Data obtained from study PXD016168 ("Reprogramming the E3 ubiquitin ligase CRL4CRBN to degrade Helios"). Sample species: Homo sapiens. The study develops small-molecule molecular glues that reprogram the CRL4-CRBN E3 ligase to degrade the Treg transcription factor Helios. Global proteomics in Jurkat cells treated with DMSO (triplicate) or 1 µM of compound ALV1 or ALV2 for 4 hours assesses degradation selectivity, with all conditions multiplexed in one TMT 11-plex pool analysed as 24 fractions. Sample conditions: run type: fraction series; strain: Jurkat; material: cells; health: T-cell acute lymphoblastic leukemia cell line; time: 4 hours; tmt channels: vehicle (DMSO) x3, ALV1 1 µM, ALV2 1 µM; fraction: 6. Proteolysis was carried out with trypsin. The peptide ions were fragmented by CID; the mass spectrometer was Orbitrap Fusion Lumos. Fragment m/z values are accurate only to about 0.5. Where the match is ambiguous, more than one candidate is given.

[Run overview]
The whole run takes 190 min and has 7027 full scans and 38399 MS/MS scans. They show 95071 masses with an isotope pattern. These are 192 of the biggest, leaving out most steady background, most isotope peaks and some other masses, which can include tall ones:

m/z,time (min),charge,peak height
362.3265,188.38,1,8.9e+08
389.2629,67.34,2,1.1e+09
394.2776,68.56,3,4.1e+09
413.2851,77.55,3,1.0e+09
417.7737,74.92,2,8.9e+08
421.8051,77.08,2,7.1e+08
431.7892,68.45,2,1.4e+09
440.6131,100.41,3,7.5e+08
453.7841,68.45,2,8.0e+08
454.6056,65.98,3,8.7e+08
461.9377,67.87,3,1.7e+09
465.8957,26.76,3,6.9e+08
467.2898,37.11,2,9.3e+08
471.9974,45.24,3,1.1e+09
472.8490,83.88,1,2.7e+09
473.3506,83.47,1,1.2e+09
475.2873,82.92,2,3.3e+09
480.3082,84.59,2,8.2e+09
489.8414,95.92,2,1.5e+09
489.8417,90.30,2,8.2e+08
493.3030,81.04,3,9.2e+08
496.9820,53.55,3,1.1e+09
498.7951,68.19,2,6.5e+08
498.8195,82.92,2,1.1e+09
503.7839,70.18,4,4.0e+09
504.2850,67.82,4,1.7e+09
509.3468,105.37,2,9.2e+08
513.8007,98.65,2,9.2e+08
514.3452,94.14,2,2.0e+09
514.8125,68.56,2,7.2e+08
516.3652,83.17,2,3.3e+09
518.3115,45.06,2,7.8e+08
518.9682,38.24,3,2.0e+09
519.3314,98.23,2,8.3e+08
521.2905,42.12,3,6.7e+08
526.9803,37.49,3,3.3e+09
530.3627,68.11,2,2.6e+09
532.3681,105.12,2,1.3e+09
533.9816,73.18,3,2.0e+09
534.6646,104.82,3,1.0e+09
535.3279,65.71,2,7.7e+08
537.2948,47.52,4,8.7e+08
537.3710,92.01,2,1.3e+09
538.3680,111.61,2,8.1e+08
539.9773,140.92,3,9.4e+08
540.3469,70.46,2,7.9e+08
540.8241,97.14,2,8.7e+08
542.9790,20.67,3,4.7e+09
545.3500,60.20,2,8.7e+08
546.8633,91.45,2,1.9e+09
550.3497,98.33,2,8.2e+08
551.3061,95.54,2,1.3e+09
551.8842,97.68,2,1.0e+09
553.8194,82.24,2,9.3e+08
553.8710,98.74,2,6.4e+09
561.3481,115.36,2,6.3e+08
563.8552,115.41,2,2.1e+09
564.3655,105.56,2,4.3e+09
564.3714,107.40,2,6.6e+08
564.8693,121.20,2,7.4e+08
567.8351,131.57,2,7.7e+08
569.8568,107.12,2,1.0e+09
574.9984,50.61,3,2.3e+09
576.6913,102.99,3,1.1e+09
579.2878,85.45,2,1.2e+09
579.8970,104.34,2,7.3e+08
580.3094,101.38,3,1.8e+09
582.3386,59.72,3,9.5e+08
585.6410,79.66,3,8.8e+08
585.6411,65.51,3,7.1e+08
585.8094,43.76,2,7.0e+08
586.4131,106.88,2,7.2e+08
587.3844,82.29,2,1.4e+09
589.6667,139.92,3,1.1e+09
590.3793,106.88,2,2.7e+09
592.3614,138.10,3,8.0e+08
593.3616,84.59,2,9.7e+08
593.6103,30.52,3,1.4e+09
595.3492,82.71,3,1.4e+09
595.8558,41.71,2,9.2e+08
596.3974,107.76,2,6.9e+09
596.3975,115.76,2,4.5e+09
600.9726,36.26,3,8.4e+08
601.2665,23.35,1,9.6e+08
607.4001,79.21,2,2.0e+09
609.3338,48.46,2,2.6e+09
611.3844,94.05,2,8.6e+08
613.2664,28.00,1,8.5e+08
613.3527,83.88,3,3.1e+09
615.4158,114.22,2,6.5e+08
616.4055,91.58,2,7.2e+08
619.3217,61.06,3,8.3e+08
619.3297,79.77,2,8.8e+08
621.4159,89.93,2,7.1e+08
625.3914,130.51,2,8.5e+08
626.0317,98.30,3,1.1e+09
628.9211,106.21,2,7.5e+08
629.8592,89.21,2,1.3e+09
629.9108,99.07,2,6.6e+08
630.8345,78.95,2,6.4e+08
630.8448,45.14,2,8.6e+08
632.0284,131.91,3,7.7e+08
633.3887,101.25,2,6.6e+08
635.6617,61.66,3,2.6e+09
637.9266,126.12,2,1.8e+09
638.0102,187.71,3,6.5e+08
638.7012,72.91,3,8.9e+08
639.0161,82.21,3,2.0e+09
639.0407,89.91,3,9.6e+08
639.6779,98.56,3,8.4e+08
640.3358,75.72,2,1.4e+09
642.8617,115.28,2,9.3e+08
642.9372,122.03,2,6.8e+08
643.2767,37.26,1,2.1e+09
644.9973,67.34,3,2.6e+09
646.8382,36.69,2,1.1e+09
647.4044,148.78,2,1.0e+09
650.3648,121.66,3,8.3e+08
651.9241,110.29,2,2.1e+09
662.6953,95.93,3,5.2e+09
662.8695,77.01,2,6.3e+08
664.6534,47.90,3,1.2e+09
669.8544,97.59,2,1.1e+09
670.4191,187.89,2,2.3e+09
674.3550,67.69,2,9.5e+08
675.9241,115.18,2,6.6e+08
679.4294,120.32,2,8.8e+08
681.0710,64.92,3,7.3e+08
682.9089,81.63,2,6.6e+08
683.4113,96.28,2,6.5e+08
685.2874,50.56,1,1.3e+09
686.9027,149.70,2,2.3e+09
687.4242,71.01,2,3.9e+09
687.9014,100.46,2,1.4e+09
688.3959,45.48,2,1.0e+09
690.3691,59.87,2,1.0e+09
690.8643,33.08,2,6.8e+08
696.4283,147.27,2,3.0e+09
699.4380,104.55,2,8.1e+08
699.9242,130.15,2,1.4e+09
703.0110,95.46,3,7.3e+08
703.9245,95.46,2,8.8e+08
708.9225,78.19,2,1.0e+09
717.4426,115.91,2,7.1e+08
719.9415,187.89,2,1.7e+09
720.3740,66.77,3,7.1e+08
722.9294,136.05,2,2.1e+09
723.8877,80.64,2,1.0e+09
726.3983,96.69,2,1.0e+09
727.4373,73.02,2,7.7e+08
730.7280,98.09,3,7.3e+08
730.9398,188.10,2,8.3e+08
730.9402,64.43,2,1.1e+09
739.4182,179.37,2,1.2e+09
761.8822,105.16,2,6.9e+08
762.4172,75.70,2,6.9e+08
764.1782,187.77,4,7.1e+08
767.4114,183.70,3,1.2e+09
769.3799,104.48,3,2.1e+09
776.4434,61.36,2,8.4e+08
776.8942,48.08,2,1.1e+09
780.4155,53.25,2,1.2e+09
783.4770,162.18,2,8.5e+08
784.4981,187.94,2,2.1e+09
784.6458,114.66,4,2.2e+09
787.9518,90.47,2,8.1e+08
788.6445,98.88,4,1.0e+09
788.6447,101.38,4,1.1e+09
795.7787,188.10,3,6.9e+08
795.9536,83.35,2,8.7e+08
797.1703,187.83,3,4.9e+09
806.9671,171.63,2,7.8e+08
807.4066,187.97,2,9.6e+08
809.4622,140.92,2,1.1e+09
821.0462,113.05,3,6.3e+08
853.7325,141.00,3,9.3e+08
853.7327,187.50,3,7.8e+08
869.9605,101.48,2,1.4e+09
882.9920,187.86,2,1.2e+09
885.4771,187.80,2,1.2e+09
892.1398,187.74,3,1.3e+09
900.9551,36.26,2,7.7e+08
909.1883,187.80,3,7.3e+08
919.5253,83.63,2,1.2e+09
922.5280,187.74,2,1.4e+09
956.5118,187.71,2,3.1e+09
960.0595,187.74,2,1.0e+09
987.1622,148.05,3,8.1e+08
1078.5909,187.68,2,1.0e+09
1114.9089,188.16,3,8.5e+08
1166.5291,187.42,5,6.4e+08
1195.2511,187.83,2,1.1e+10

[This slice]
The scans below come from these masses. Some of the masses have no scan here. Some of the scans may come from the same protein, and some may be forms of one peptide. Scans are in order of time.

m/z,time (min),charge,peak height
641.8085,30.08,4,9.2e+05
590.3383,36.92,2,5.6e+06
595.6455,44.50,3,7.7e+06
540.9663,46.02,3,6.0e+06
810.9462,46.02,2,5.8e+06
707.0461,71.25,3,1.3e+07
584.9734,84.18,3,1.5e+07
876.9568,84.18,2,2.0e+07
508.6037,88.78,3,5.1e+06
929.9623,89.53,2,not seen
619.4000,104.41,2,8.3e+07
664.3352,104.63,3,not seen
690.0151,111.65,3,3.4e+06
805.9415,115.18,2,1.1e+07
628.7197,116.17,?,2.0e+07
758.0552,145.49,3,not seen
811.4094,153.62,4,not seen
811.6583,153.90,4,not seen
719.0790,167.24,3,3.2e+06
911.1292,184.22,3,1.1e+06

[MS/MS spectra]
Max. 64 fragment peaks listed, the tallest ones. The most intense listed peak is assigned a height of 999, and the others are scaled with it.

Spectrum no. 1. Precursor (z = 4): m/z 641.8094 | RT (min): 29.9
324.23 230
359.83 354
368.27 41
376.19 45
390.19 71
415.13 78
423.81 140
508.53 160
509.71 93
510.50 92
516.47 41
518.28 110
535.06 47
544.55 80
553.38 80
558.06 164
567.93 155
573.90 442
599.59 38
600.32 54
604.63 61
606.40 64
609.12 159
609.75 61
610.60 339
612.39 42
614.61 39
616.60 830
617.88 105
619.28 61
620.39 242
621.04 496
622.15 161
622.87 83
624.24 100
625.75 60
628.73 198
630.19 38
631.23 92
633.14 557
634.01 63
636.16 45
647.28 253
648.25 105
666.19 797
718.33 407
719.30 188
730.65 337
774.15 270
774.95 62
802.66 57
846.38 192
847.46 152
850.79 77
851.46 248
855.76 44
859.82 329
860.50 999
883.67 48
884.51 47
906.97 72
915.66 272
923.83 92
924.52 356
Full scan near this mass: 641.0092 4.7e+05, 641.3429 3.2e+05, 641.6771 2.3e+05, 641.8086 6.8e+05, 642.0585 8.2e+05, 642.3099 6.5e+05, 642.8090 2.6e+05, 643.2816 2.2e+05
Hits:
1. [+229.1629]-C[+57.0215]QEAQN[+0.9840]GSESEVWTHQSK[+229.1629], high
Peak assignments:
mz,ion
376.19,y1
390.19,b1
508.53,y6++
518.28,b2
558.06,y7++
573.90,y13+++
616.60,y14+++
617.88,b9++
619.28,a3
630.19,b3-NH3
647.28,b3
648.25,b3 isotope
666.19,y9++
718.33,b4
719.30,b4 isotope
730.65,y10++
774.15,y11++
802.66,y12++
846.38,b5
859.82,y13++
923.83,y14++

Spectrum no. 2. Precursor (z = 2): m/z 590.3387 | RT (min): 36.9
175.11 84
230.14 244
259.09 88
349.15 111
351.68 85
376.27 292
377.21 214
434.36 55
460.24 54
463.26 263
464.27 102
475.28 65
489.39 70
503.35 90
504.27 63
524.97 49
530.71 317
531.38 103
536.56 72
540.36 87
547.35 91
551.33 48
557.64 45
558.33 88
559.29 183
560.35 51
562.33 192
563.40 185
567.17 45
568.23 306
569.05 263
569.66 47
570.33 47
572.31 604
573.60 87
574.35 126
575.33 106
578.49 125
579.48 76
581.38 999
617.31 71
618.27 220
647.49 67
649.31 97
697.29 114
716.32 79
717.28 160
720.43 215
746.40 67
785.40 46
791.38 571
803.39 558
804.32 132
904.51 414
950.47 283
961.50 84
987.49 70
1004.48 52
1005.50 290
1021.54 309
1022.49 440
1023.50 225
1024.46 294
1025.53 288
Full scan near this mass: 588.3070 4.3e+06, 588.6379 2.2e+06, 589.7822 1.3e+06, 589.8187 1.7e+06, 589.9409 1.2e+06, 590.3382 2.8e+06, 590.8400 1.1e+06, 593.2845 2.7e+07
Hits:
1. [+229.1629]-FGQSAALTR, very high
Peak assignments:
mz,ion
175.11,y1
259.09,y2-NH3
349.15,a1
377.21,b1
434.36,b2
460.24,y4
531.38,y5
562.33,b3
581.38,p-H2O++
618.27,y6
649.31,b4
720.43,b5
746.40,y7
785.40,y8-H2O
791.38,b6
803.39,y8
804.32,y8 isotope
904.51,b7
987.49,b8-H2O
1005.50,b8

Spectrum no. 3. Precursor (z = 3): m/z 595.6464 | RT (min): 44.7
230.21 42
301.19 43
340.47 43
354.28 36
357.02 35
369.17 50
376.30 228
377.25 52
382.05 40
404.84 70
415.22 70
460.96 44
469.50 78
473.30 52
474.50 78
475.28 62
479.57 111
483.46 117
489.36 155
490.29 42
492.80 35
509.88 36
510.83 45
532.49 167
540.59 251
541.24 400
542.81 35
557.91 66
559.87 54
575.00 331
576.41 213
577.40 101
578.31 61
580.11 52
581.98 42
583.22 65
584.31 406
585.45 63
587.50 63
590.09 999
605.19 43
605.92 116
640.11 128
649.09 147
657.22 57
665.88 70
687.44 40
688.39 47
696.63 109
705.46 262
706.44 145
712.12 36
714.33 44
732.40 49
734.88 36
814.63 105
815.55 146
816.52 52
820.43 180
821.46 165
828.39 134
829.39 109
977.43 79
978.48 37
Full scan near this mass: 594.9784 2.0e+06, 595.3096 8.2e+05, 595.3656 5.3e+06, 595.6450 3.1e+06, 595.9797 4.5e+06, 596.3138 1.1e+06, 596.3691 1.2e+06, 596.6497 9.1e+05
Hits:
1. [+229.1629]-SYFSNHDESLK[+229.1629], very high
Peak assignments:
mz,ion
376.30,y1
377.25,y1 isotope
479.57,y6++
483.46,b6++
489.36,y2
490.29,y2 isotope
541.24,b7++
576.41,y3
577.40,y3 isotope
649.09,b9++
687.44,y4-H2O
688.39,y4-NH3
705.46,y4
706.44,y4 isotope
714.33,b4
734.88,y10++
820.43,y5
828.39,b5

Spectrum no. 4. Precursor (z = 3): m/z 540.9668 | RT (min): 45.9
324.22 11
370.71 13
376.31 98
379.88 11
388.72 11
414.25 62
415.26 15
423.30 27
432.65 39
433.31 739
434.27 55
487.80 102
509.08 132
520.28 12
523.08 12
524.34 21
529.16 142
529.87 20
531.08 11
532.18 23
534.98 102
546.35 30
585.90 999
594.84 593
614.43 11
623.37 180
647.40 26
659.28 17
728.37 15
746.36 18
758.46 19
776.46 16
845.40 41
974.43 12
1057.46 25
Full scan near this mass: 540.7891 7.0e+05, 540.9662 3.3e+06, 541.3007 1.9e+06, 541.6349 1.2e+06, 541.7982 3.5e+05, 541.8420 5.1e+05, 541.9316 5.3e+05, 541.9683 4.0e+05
Hits:
1. [+229.1629]-DDAQSVETLGK[+229.1629], very high
Peak assignments:
mz,ion
376.31,y1
414.25,b6-H2O++
423.30,b6++
433.31,y2
434.27,y2 isotope
487.80,b7++
529.16,b8-H2O++
534.98,p-H2O+++
546.35,y3
585.90,b9-H2O++
594.84,b9++
623.37,b10++
647.40,y4
659.28,b4
746.36,b5
776.46,y5
845.40,b6
974.43,b7
1057.46,b8-H2O

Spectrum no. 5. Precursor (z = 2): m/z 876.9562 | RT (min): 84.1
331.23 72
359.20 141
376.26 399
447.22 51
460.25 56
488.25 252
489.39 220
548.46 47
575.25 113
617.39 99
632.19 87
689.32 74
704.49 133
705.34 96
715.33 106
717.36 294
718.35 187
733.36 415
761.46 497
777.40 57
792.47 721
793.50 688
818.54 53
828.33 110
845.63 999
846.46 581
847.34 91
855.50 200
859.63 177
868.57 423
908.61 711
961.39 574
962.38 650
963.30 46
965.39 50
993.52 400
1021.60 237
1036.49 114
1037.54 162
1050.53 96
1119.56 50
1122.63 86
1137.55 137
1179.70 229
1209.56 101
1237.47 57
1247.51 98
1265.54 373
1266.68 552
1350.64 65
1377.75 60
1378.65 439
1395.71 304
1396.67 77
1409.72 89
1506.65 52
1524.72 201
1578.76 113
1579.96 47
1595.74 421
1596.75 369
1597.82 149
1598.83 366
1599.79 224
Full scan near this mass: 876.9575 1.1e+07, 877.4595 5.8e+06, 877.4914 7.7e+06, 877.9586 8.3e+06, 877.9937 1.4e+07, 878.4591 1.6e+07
Hits:
1. [+229.1629]-DSIGDEDPFTAK[+229.1629], very high
Peak assignments:
mz,ion
359.20,y1-NH3
376.26,y1
447.22,y2
548.46,y3
689.32,a5
717.36,b5
792.47,y5
818.54,a6
828.33,b6-H2O
961.39,b7
1036.49,y7
1377.75,b11

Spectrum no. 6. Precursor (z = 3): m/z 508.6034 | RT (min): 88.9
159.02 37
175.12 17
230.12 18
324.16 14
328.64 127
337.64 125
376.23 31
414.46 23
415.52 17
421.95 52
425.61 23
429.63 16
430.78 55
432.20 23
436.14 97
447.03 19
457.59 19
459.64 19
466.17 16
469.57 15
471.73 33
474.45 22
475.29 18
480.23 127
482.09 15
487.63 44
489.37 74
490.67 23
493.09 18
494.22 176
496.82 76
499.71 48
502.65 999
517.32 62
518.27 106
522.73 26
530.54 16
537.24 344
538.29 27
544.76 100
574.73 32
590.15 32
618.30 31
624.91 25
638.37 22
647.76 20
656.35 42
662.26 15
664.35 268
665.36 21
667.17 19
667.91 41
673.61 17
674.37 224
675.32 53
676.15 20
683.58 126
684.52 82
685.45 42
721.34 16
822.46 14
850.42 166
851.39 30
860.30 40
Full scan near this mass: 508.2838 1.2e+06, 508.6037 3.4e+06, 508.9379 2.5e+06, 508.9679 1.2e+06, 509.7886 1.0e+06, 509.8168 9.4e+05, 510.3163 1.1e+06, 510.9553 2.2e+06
Hits:
1. [+229.1629]-SSLFWHTFNR, very high
Peak assignments:
mz,ion
159.02,immonium W
328.64,y5-H2O++
337.64,y5++
376.23,a2
430.78,y6++
436.14,y3
489.37,a3
494.22,b6++
502.65,p-H2O+++
517.32,b3
537.24,y4
538.29,y4 isotope
544.76,b7++
618.30,b8++
664.35,b4
665.36,b4 isotope
674.37,y5
850.42,b5
851.39,b5 isotope
860.30,y6

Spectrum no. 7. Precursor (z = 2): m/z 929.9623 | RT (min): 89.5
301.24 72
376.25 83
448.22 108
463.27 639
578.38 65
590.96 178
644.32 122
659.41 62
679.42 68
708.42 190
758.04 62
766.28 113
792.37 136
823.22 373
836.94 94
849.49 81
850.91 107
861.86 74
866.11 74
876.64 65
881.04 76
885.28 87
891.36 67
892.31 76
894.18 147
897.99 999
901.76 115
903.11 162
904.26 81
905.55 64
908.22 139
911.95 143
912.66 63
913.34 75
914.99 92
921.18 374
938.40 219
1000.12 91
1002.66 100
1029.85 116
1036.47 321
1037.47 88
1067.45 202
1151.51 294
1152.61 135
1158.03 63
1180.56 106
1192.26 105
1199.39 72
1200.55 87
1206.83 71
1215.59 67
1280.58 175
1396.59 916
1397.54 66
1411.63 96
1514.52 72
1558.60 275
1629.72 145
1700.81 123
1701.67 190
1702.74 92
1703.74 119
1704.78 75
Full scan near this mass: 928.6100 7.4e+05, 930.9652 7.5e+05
Hits:
1. [+229.1629]-AFMEDDELTDSK[+229.1629], very high
Peak assignments:
mz,ion
301.24,b1
376.25,y1
448.22,b2
463.27,y2
578.38,y3
679.42,y4
708.42,b4
792.37,y5
823.22,b5
921.18,p-H2O++
938.40,b6
1036.47,y7
1037.47,y7 isotope
1067.45,b7
1151.51,y8
1152.61,y8 isotope
1180.56,b8
1280.58,y9
1396.59,b10
1397.54,b10 isotope
1411.63,y10
1558.60,y11

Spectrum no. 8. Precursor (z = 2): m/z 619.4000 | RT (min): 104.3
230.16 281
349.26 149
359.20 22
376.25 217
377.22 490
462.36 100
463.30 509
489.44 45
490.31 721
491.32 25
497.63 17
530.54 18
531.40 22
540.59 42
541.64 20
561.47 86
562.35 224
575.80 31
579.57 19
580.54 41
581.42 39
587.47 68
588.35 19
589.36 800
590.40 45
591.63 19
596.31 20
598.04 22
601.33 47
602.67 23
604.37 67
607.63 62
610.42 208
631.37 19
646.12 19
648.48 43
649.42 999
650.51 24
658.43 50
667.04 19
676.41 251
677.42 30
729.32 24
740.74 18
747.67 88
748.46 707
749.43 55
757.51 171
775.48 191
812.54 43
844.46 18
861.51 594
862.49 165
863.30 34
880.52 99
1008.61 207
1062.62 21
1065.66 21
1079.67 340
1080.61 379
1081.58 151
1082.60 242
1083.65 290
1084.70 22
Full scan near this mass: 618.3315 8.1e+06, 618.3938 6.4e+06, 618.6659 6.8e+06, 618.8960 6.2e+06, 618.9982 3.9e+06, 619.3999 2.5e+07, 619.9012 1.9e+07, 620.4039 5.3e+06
Hits:
1. [+229.1629]-FLVSVSK[+229.1629], very high
Peak assignments:
mz,ion
349.26,a1
359.20,y1-NH3
376.25,y1
377.22,b1
462.36,a2
463.30,y2
490.31,b2
491.32,b2 isotope
561.47,a3
562.35,y3
589.36,b3
590.40,b3 isotope
610.42,p-H2O++
631.37,y4-H2O
648.48,a4
649.42,y4
650.51,y4 isotope
658.43,b4-H2O
676.41,b4
677.42,b4 isotope
748.46,y5
749.43,y5 isotope
757.51,b5-H2O
775.48,b5
861.51,y6

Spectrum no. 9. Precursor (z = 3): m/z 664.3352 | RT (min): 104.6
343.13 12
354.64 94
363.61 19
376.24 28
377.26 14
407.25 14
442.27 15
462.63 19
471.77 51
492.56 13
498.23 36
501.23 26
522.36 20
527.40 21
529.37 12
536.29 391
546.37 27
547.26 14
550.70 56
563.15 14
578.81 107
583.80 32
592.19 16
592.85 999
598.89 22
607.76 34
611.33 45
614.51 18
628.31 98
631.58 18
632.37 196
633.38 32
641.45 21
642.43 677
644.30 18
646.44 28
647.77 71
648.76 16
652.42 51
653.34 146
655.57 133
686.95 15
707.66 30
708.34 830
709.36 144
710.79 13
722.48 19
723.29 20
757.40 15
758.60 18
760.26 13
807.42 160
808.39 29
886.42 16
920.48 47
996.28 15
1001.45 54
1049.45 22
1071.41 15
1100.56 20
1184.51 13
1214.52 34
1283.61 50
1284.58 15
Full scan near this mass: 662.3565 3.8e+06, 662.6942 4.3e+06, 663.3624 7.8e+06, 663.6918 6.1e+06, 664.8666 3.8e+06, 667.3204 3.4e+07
Hits:
1. [+229.1629]-PFHDSEELVPLC[+57.0215]YR, very high
Peak assignments:
mz,ion
354.64,y5++ or b4-H2O++
471.77,b6++
498.23,y3
527.40,b7-H2O++
536.29,b7++
583.80,b8-H2O++
592.85,b8++
642.43,b9++
708.34,y5
709.36,y5 isotope
807.42,y6
808.39,y6 isotope
920.48,y7
1049.45,y8
1283.61,b9
1284.58,b9 isotope

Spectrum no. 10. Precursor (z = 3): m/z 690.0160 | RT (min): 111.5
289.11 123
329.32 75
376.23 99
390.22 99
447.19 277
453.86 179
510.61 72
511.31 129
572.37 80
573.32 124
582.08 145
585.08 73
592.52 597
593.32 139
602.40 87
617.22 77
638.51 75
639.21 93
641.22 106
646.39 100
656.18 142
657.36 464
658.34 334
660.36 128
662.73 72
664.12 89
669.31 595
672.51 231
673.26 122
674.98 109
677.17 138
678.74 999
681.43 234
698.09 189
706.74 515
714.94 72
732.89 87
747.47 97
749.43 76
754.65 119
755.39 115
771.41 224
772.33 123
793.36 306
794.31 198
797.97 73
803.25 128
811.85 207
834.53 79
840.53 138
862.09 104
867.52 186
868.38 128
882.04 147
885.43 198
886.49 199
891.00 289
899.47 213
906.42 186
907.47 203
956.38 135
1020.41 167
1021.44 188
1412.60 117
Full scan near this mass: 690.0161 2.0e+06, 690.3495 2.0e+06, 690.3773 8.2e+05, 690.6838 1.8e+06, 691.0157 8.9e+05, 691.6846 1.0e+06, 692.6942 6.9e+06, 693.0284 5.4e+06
Hits:
1. [+229.1629]-SFEAEINYNNPLGTGGR, very high
Peak assignments:
mz,ion
289.11,y3
329.32,y7++
390.22,y4
447.19,y5
453.86,b6++
582.08,y11++
592.52,b8++
638.51,y12++
646.39,b4-H2O
657.36,y7
706.74,b10++
771.41,y8
772.33,y8 isotope
793.36,b5
794.31,b5 isotope
811.85,b12++
885.43,y9
906.42,b6
1020.41,b7

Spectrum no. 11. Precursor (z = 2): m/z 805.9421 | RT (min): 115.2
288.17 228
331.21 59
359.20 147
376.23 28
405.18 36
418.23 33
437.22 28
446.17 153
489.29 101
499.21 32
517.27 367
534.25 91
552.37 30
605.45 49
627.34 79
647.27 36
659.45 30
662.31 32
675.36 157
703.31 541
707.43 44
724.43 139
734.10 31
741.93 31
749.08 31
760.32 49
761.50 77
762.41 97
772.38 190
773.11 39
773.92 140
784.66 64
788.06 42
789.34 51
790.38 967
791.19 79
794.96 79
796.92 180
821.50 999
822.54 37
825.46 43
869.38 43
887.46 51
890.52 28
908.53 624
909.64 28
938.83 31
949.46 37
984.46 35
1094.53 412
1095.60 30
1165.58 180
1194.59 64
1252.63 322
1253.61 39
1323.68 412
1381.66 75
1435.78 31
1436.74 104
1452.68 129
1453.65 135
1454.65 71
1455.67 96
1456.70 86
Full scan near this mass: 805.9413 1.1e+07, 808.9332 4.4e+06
Hits:
1. [+229.1629]-ESAWSPPPIEIR, very high
Peak assignments:
mz,ion
288.17,y2
331.21,a1
359.20,b1
418.23,a2
446.17,b2
489.29,a3
499.21,b3-H2O
517.27,b3
627.34,y5
675.36,a4
703.31,b4
707.43,y6-NH3
724.43,y6
762.41,a5
772.38,b5-H2O
790.38,b5
791.19,b5 isotope
796.92,p-H2O++
821.50,y7
822.54,y7 isotope
869.38,b6-H2O
887.46,b6
890.52,y8-H2O
908.53,y8
909.64,y8 isotope
984.46,b7
1094.53,y9
1095.60,y9 isotope
1165.58,y10
1194.59,b9
1252.63,y11
1253.61,y11 isotope
1323.68,b10
1436.74,b11

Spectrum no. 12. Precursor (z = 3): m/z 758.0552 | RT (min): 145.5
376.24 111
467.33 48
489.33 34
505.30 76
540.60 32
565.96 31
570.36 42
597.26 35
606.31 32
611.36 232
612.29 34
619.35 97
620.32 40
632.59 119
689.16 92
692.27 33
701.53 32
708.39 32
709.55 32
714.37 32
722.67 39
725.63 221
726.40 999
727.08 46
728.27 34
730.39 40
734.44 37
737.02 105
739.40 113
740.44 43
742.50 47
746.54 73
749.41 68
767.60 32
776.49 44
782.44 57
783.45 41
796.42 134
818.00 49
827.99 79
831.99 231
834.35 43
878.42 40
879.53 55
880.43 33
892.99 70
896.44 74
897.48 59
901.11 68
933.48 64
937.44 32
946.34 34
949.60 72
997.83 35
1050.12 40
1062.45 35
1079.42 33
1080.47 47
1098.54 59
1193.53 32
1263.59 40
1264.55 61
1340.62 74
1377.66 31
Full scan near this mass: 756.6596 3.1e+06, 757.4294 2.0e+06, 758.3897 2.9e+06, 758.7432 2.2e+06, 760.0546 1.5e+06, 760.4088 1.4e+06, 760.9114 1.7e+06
Hits:
1. NFAC[+57.0215]LTTGDVIAINYNEK[+229.1629], very high
Peak assignments:
mz,ion
376.24,y1
505.30,y2
606.31,b5
619.35,y3
620.32,y3 isotope
632.59,b12++
689.16,b13++ or b6-H2O
737.02,b14-H2O++
782.44,y4
878.42,y5-H2O
896.44,y5
1079.42,b10
1080.47,y7
1263.59,b12

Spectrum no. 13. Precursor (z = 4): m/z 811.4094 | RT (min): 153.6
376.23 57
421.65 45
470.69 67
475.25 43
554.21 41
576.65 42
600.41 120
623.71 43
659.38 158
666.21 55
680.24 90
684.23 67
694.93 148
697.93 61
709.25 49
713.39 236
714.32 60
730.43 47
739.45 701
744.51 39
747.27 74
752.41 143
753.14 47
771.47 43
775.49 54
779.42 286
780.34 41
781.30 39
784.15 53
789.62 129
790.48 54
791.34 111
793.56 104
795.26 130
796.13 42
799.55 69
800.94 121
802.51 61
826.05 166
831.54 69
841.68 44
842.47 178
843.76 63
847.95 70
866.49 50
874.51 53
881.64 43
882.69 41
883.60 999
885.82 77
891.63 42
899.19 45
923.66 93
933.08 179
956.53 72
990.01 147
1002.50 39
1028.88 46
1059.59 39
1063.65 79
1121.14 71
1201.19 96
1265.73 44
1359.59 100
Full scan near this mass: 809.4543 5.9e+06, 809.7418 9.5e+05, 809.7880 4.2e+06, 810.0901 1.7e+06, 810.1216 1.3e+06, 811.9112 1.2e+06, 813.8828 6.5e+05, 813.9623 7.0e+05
Hits:
1. [+229.1629]-AVSIIEC[+57.0215]DM[+15.9949]NVDFDAPLGYK[+229.1629]EPER, very high
Peak assignments:
mz,ion
600.41,b4
659.38,y9++
694.93,y10++
713.39,b5
714.32,b5 isotope
739.45,b11++
752.41,y11++
826.05,y12++
842.47,b6
883.60,y13++
933.08,y14++
990.01,y15++
1002.50,b7
1063.65,y16++
1121.14,y17++
1201.19,y18++
1265.73,y19++

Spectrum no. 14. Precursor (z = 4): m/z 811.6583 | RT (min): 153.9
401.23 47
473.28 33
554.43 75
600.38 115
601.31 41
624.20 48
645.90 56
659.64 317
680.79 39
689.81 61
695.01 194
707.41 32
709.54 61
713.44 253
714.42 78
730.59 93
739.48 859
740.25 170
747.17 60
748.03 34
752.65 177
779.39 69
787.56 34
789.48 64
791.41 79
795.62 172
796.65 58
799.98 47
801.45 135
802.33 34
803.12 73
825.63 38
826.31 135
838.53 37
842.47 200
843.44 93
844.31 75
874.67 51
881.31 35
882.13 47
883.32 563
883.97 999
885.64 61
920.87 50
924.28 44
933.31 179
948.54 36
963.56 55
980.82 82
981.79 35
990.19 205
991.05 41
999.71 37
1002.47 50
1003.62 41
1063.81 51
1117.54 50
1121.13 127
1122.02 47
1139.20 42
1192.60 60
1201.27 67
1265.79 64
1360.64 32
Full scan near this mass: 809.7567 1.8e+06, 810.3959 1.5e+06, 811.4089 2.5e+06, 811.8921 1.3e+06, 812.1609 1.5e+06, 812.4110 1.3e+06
Hits:
1. [+229.1629]-AVSIIEC[+57.0215]DM[+15.9949]NVDFDAPLGYK[+229.1629]EPER as its M+1 isotope, very high
Peak assignments:
mz,ion
401.23,y3
600.38,b4
601.31,b4 isotope
659.64,y9++
695.01,y10++
713.44,b5
714.42,b5 isotope
739.48,b11++
752.65,y11++
801.45,y18+++
826.31,y12++
842.47,b6
843.44,b6 isotope
883.32,y13++
933.31,y14++
963.56,b15++
990.19,y15++
1002.47,b7
1117.54,b8
1121.13,y17++
1201.27,y18++
1265.79,y19++
1360.64,b10-H2O

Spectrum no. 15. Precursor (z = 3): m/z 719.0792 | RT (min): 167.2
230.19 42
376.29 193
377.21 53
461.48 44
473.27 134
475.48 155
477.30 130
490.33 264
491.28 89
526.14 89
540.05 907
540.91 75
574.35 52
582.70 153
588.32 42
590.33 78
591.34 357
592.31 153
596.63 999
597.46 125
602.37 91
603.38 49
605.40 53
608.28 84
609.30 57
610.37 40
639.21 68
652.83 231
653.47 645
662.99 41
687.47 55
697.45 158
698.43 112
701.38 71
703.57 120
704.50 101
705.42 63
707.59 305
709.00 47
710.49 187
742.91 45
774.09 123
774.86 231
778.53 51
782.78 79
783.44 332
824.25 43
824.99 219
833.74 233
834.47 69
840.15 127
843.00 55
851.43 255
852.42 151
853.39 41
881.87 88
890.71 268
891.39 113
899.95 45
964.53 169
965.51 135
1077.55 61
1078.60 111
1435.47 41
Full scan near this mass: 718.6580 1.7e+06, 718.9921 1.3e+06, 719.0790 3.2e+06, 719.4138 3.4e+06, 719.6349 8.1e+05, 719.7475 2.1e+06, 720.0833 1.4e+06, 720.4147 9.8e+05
Hits:
1. [+229.1629]-ISATLPHEILEMTNK[+229.1629], very high
Peak assignments:
mz,ion
376.29,y1
377.21,y1 isotope
473.27,y2-NH3 or a3
475.48,b7++
490.33,y2
491.28,y2 isotope
540.05,b8++
591.34,y3
592.31,y3 isotope
596.63,b9++
602.37,b4
652.83,b10++
687.47,a5
697.45,b5-H2O
774.09,b12-H2O++
782.78,b12++
833.74,b13++
834.47,y5-NH3
851.43,y5
852.42,y5 isotope
890.71,b14++
964.53,y6
1077.55,y7
1078.60,b8

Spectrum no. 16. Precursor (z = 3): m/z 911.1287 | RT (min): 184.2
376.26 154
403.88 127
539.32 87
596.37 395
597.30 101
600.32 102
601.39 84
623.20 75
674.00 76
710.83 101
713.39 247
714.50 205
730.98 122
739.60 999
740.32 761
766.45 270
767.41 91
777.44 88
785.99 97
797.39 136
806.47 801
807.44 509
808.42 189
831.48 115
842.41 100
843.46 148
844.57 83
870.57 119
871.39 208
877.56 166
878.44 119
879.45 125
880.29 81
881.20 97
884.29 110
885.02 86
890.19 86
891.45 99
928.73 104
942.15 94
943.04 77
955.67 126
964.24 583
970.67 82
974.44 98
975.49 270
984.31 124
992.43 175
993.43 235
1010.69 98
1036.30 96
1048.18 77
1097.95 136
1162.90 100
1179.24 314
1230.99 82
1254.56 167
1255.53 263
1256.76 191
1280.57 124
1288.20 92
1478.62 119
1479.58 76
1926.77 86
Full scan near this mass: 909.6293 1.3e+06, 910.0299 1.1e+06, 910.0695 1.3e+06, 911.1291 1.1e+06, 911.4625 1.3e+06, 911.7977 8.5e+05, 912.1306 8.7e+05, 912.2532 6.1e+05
Against scan 13, the neutral mass is about 511.24 Da lighter. Shared peaks include that scan's b4, b5, b6 and b11++. Shifted by that mass, divided by the ion's charge: that scan's y9++ to 403.88 (y5++ here).
Hits:
1. [+229.1629]-AVSIIEC[+57.0215]DM[+15.9949]NVDFDAPLGYK[+229.1629], very high
Peak assignments:
mz,ion
376.26,y1
403.88,y5++
539.32,y2
596.37,y3
597.30,y3 isotope
600.32,b4
713.39,b5
739.60,b11++
806.47,y5
807.44,y5 isotope
842.41,b6
870.57,b13++
877.56,y6
878.44,y6 isotope
974.44,y7-H2O or a7
975.49,y7-NH3
992.43,y7
1254.56,y9

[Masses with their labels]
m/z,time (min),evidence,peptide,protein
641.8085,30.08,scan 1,[+229.1629]-C[+57.0215]QEAQN[+0.9840]GSESEVWTHQSK[+229.1629],SUGT1
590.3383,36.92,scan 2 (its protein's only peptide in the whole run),[+229.1629]-FGQSAALTR,ZNF316 (rests on one peptide)
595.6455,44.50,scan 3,[+229.1629]-SYFSNHDESLK[+229.1629],BRCA2
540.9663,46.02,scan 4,[+229.1629]-DDAQSVETLGK[+229.1629],AHCTF1
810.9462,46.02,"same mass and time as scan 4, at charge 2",[+229.1629]-DDAQSVETLGK[+229.1629],AHCTF1
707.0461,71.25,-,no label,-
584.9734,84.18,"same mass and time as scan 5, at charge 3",[+229.1629]-DSIGDEDPFTAK[+229.1629],IFT122
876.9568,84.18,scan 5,[+229.1629]-DSIGDEDPFTAK[+229.1629],IFT122
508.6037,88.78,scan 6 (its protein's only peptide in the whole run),[+229.1629]-SSLFWHTFNR,SPATA13 (rests on one peptide)
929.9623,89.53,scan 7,[+229.1629]-AFMEDDELTDSK[+229.1629],BRCA2
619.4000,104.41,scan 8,[+229.1629]-FLVSVSK[+229.1629],USP19
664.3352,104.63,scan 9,[+229.1629]-PFHDSEELVPLC[+57.0215]YR,IFT122
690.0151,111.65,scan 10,[+229.1629]-SFEAEINYNNPLGTGGR,USP19
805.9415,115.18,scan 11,[+229.1629]-ESAWSPPPIEIR,AHCTF1
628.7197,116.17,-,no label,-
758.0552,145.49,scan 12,NFAC[+57.0215]LTTGDVIAINYNEK[+229.1629],UFD1
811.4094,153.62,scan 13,[+229.1629]-AVSIIEC[+57.0215]DM[+15.9949]NVDFDAPLGYK[+229.1629]EPER,UFD1
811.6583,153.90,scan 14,[+229.1629]-AVSIIEC[+57.0215]DM[+15.9949]NVDFDAPLGYK[+229.1629]EPER as its M+1 isotope,UFD1
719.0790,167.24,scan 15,[+229.1629]-ISATLPHEILEMTNK[+229.1629],EIF4A3
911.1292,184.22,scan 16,[+229.1629]-AVSIIEC[+57.0215]DM[+15.9949]NVDFDAPLGYK[+229.1629],UFD1

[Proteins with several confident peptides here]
- Scans 3 and 7: 2 peptides of Breast cancer type 2 susceptibility protein (BRCA2, P51587). These scans cover residues 231-241 and 2233-2244 of its 3418 residues.
- Scans 4 and 11: 2 peptides of Protein ELYS (AHCTF1, Q8WYP5). These scans cover residues 2177-2187 and 2208-2219 of its 2266 residues.
- Scans 5 and 9: 2 peptides of Intraflagellar transport protein 122 homolog (IFT122, Q9HBG6). These scans cover residues 1046-1059 and 1142-1153 of its 1241 residues.
- Scans 8 and 10: 2 peptides of Ubiquitin carboxyl-terminal hydrolase 19 (USP19, O94966). These scans cover residues 529-545 and 699-705 of its 1318 residues.
- Scans 12, 13, 14 and 16: 3 peptides of Ubiquitin recognition factor in ER-associated degradation protein 1 (UFD1, Q92890). These scans cover residues 148-165 and 179-202 of its 307 residues.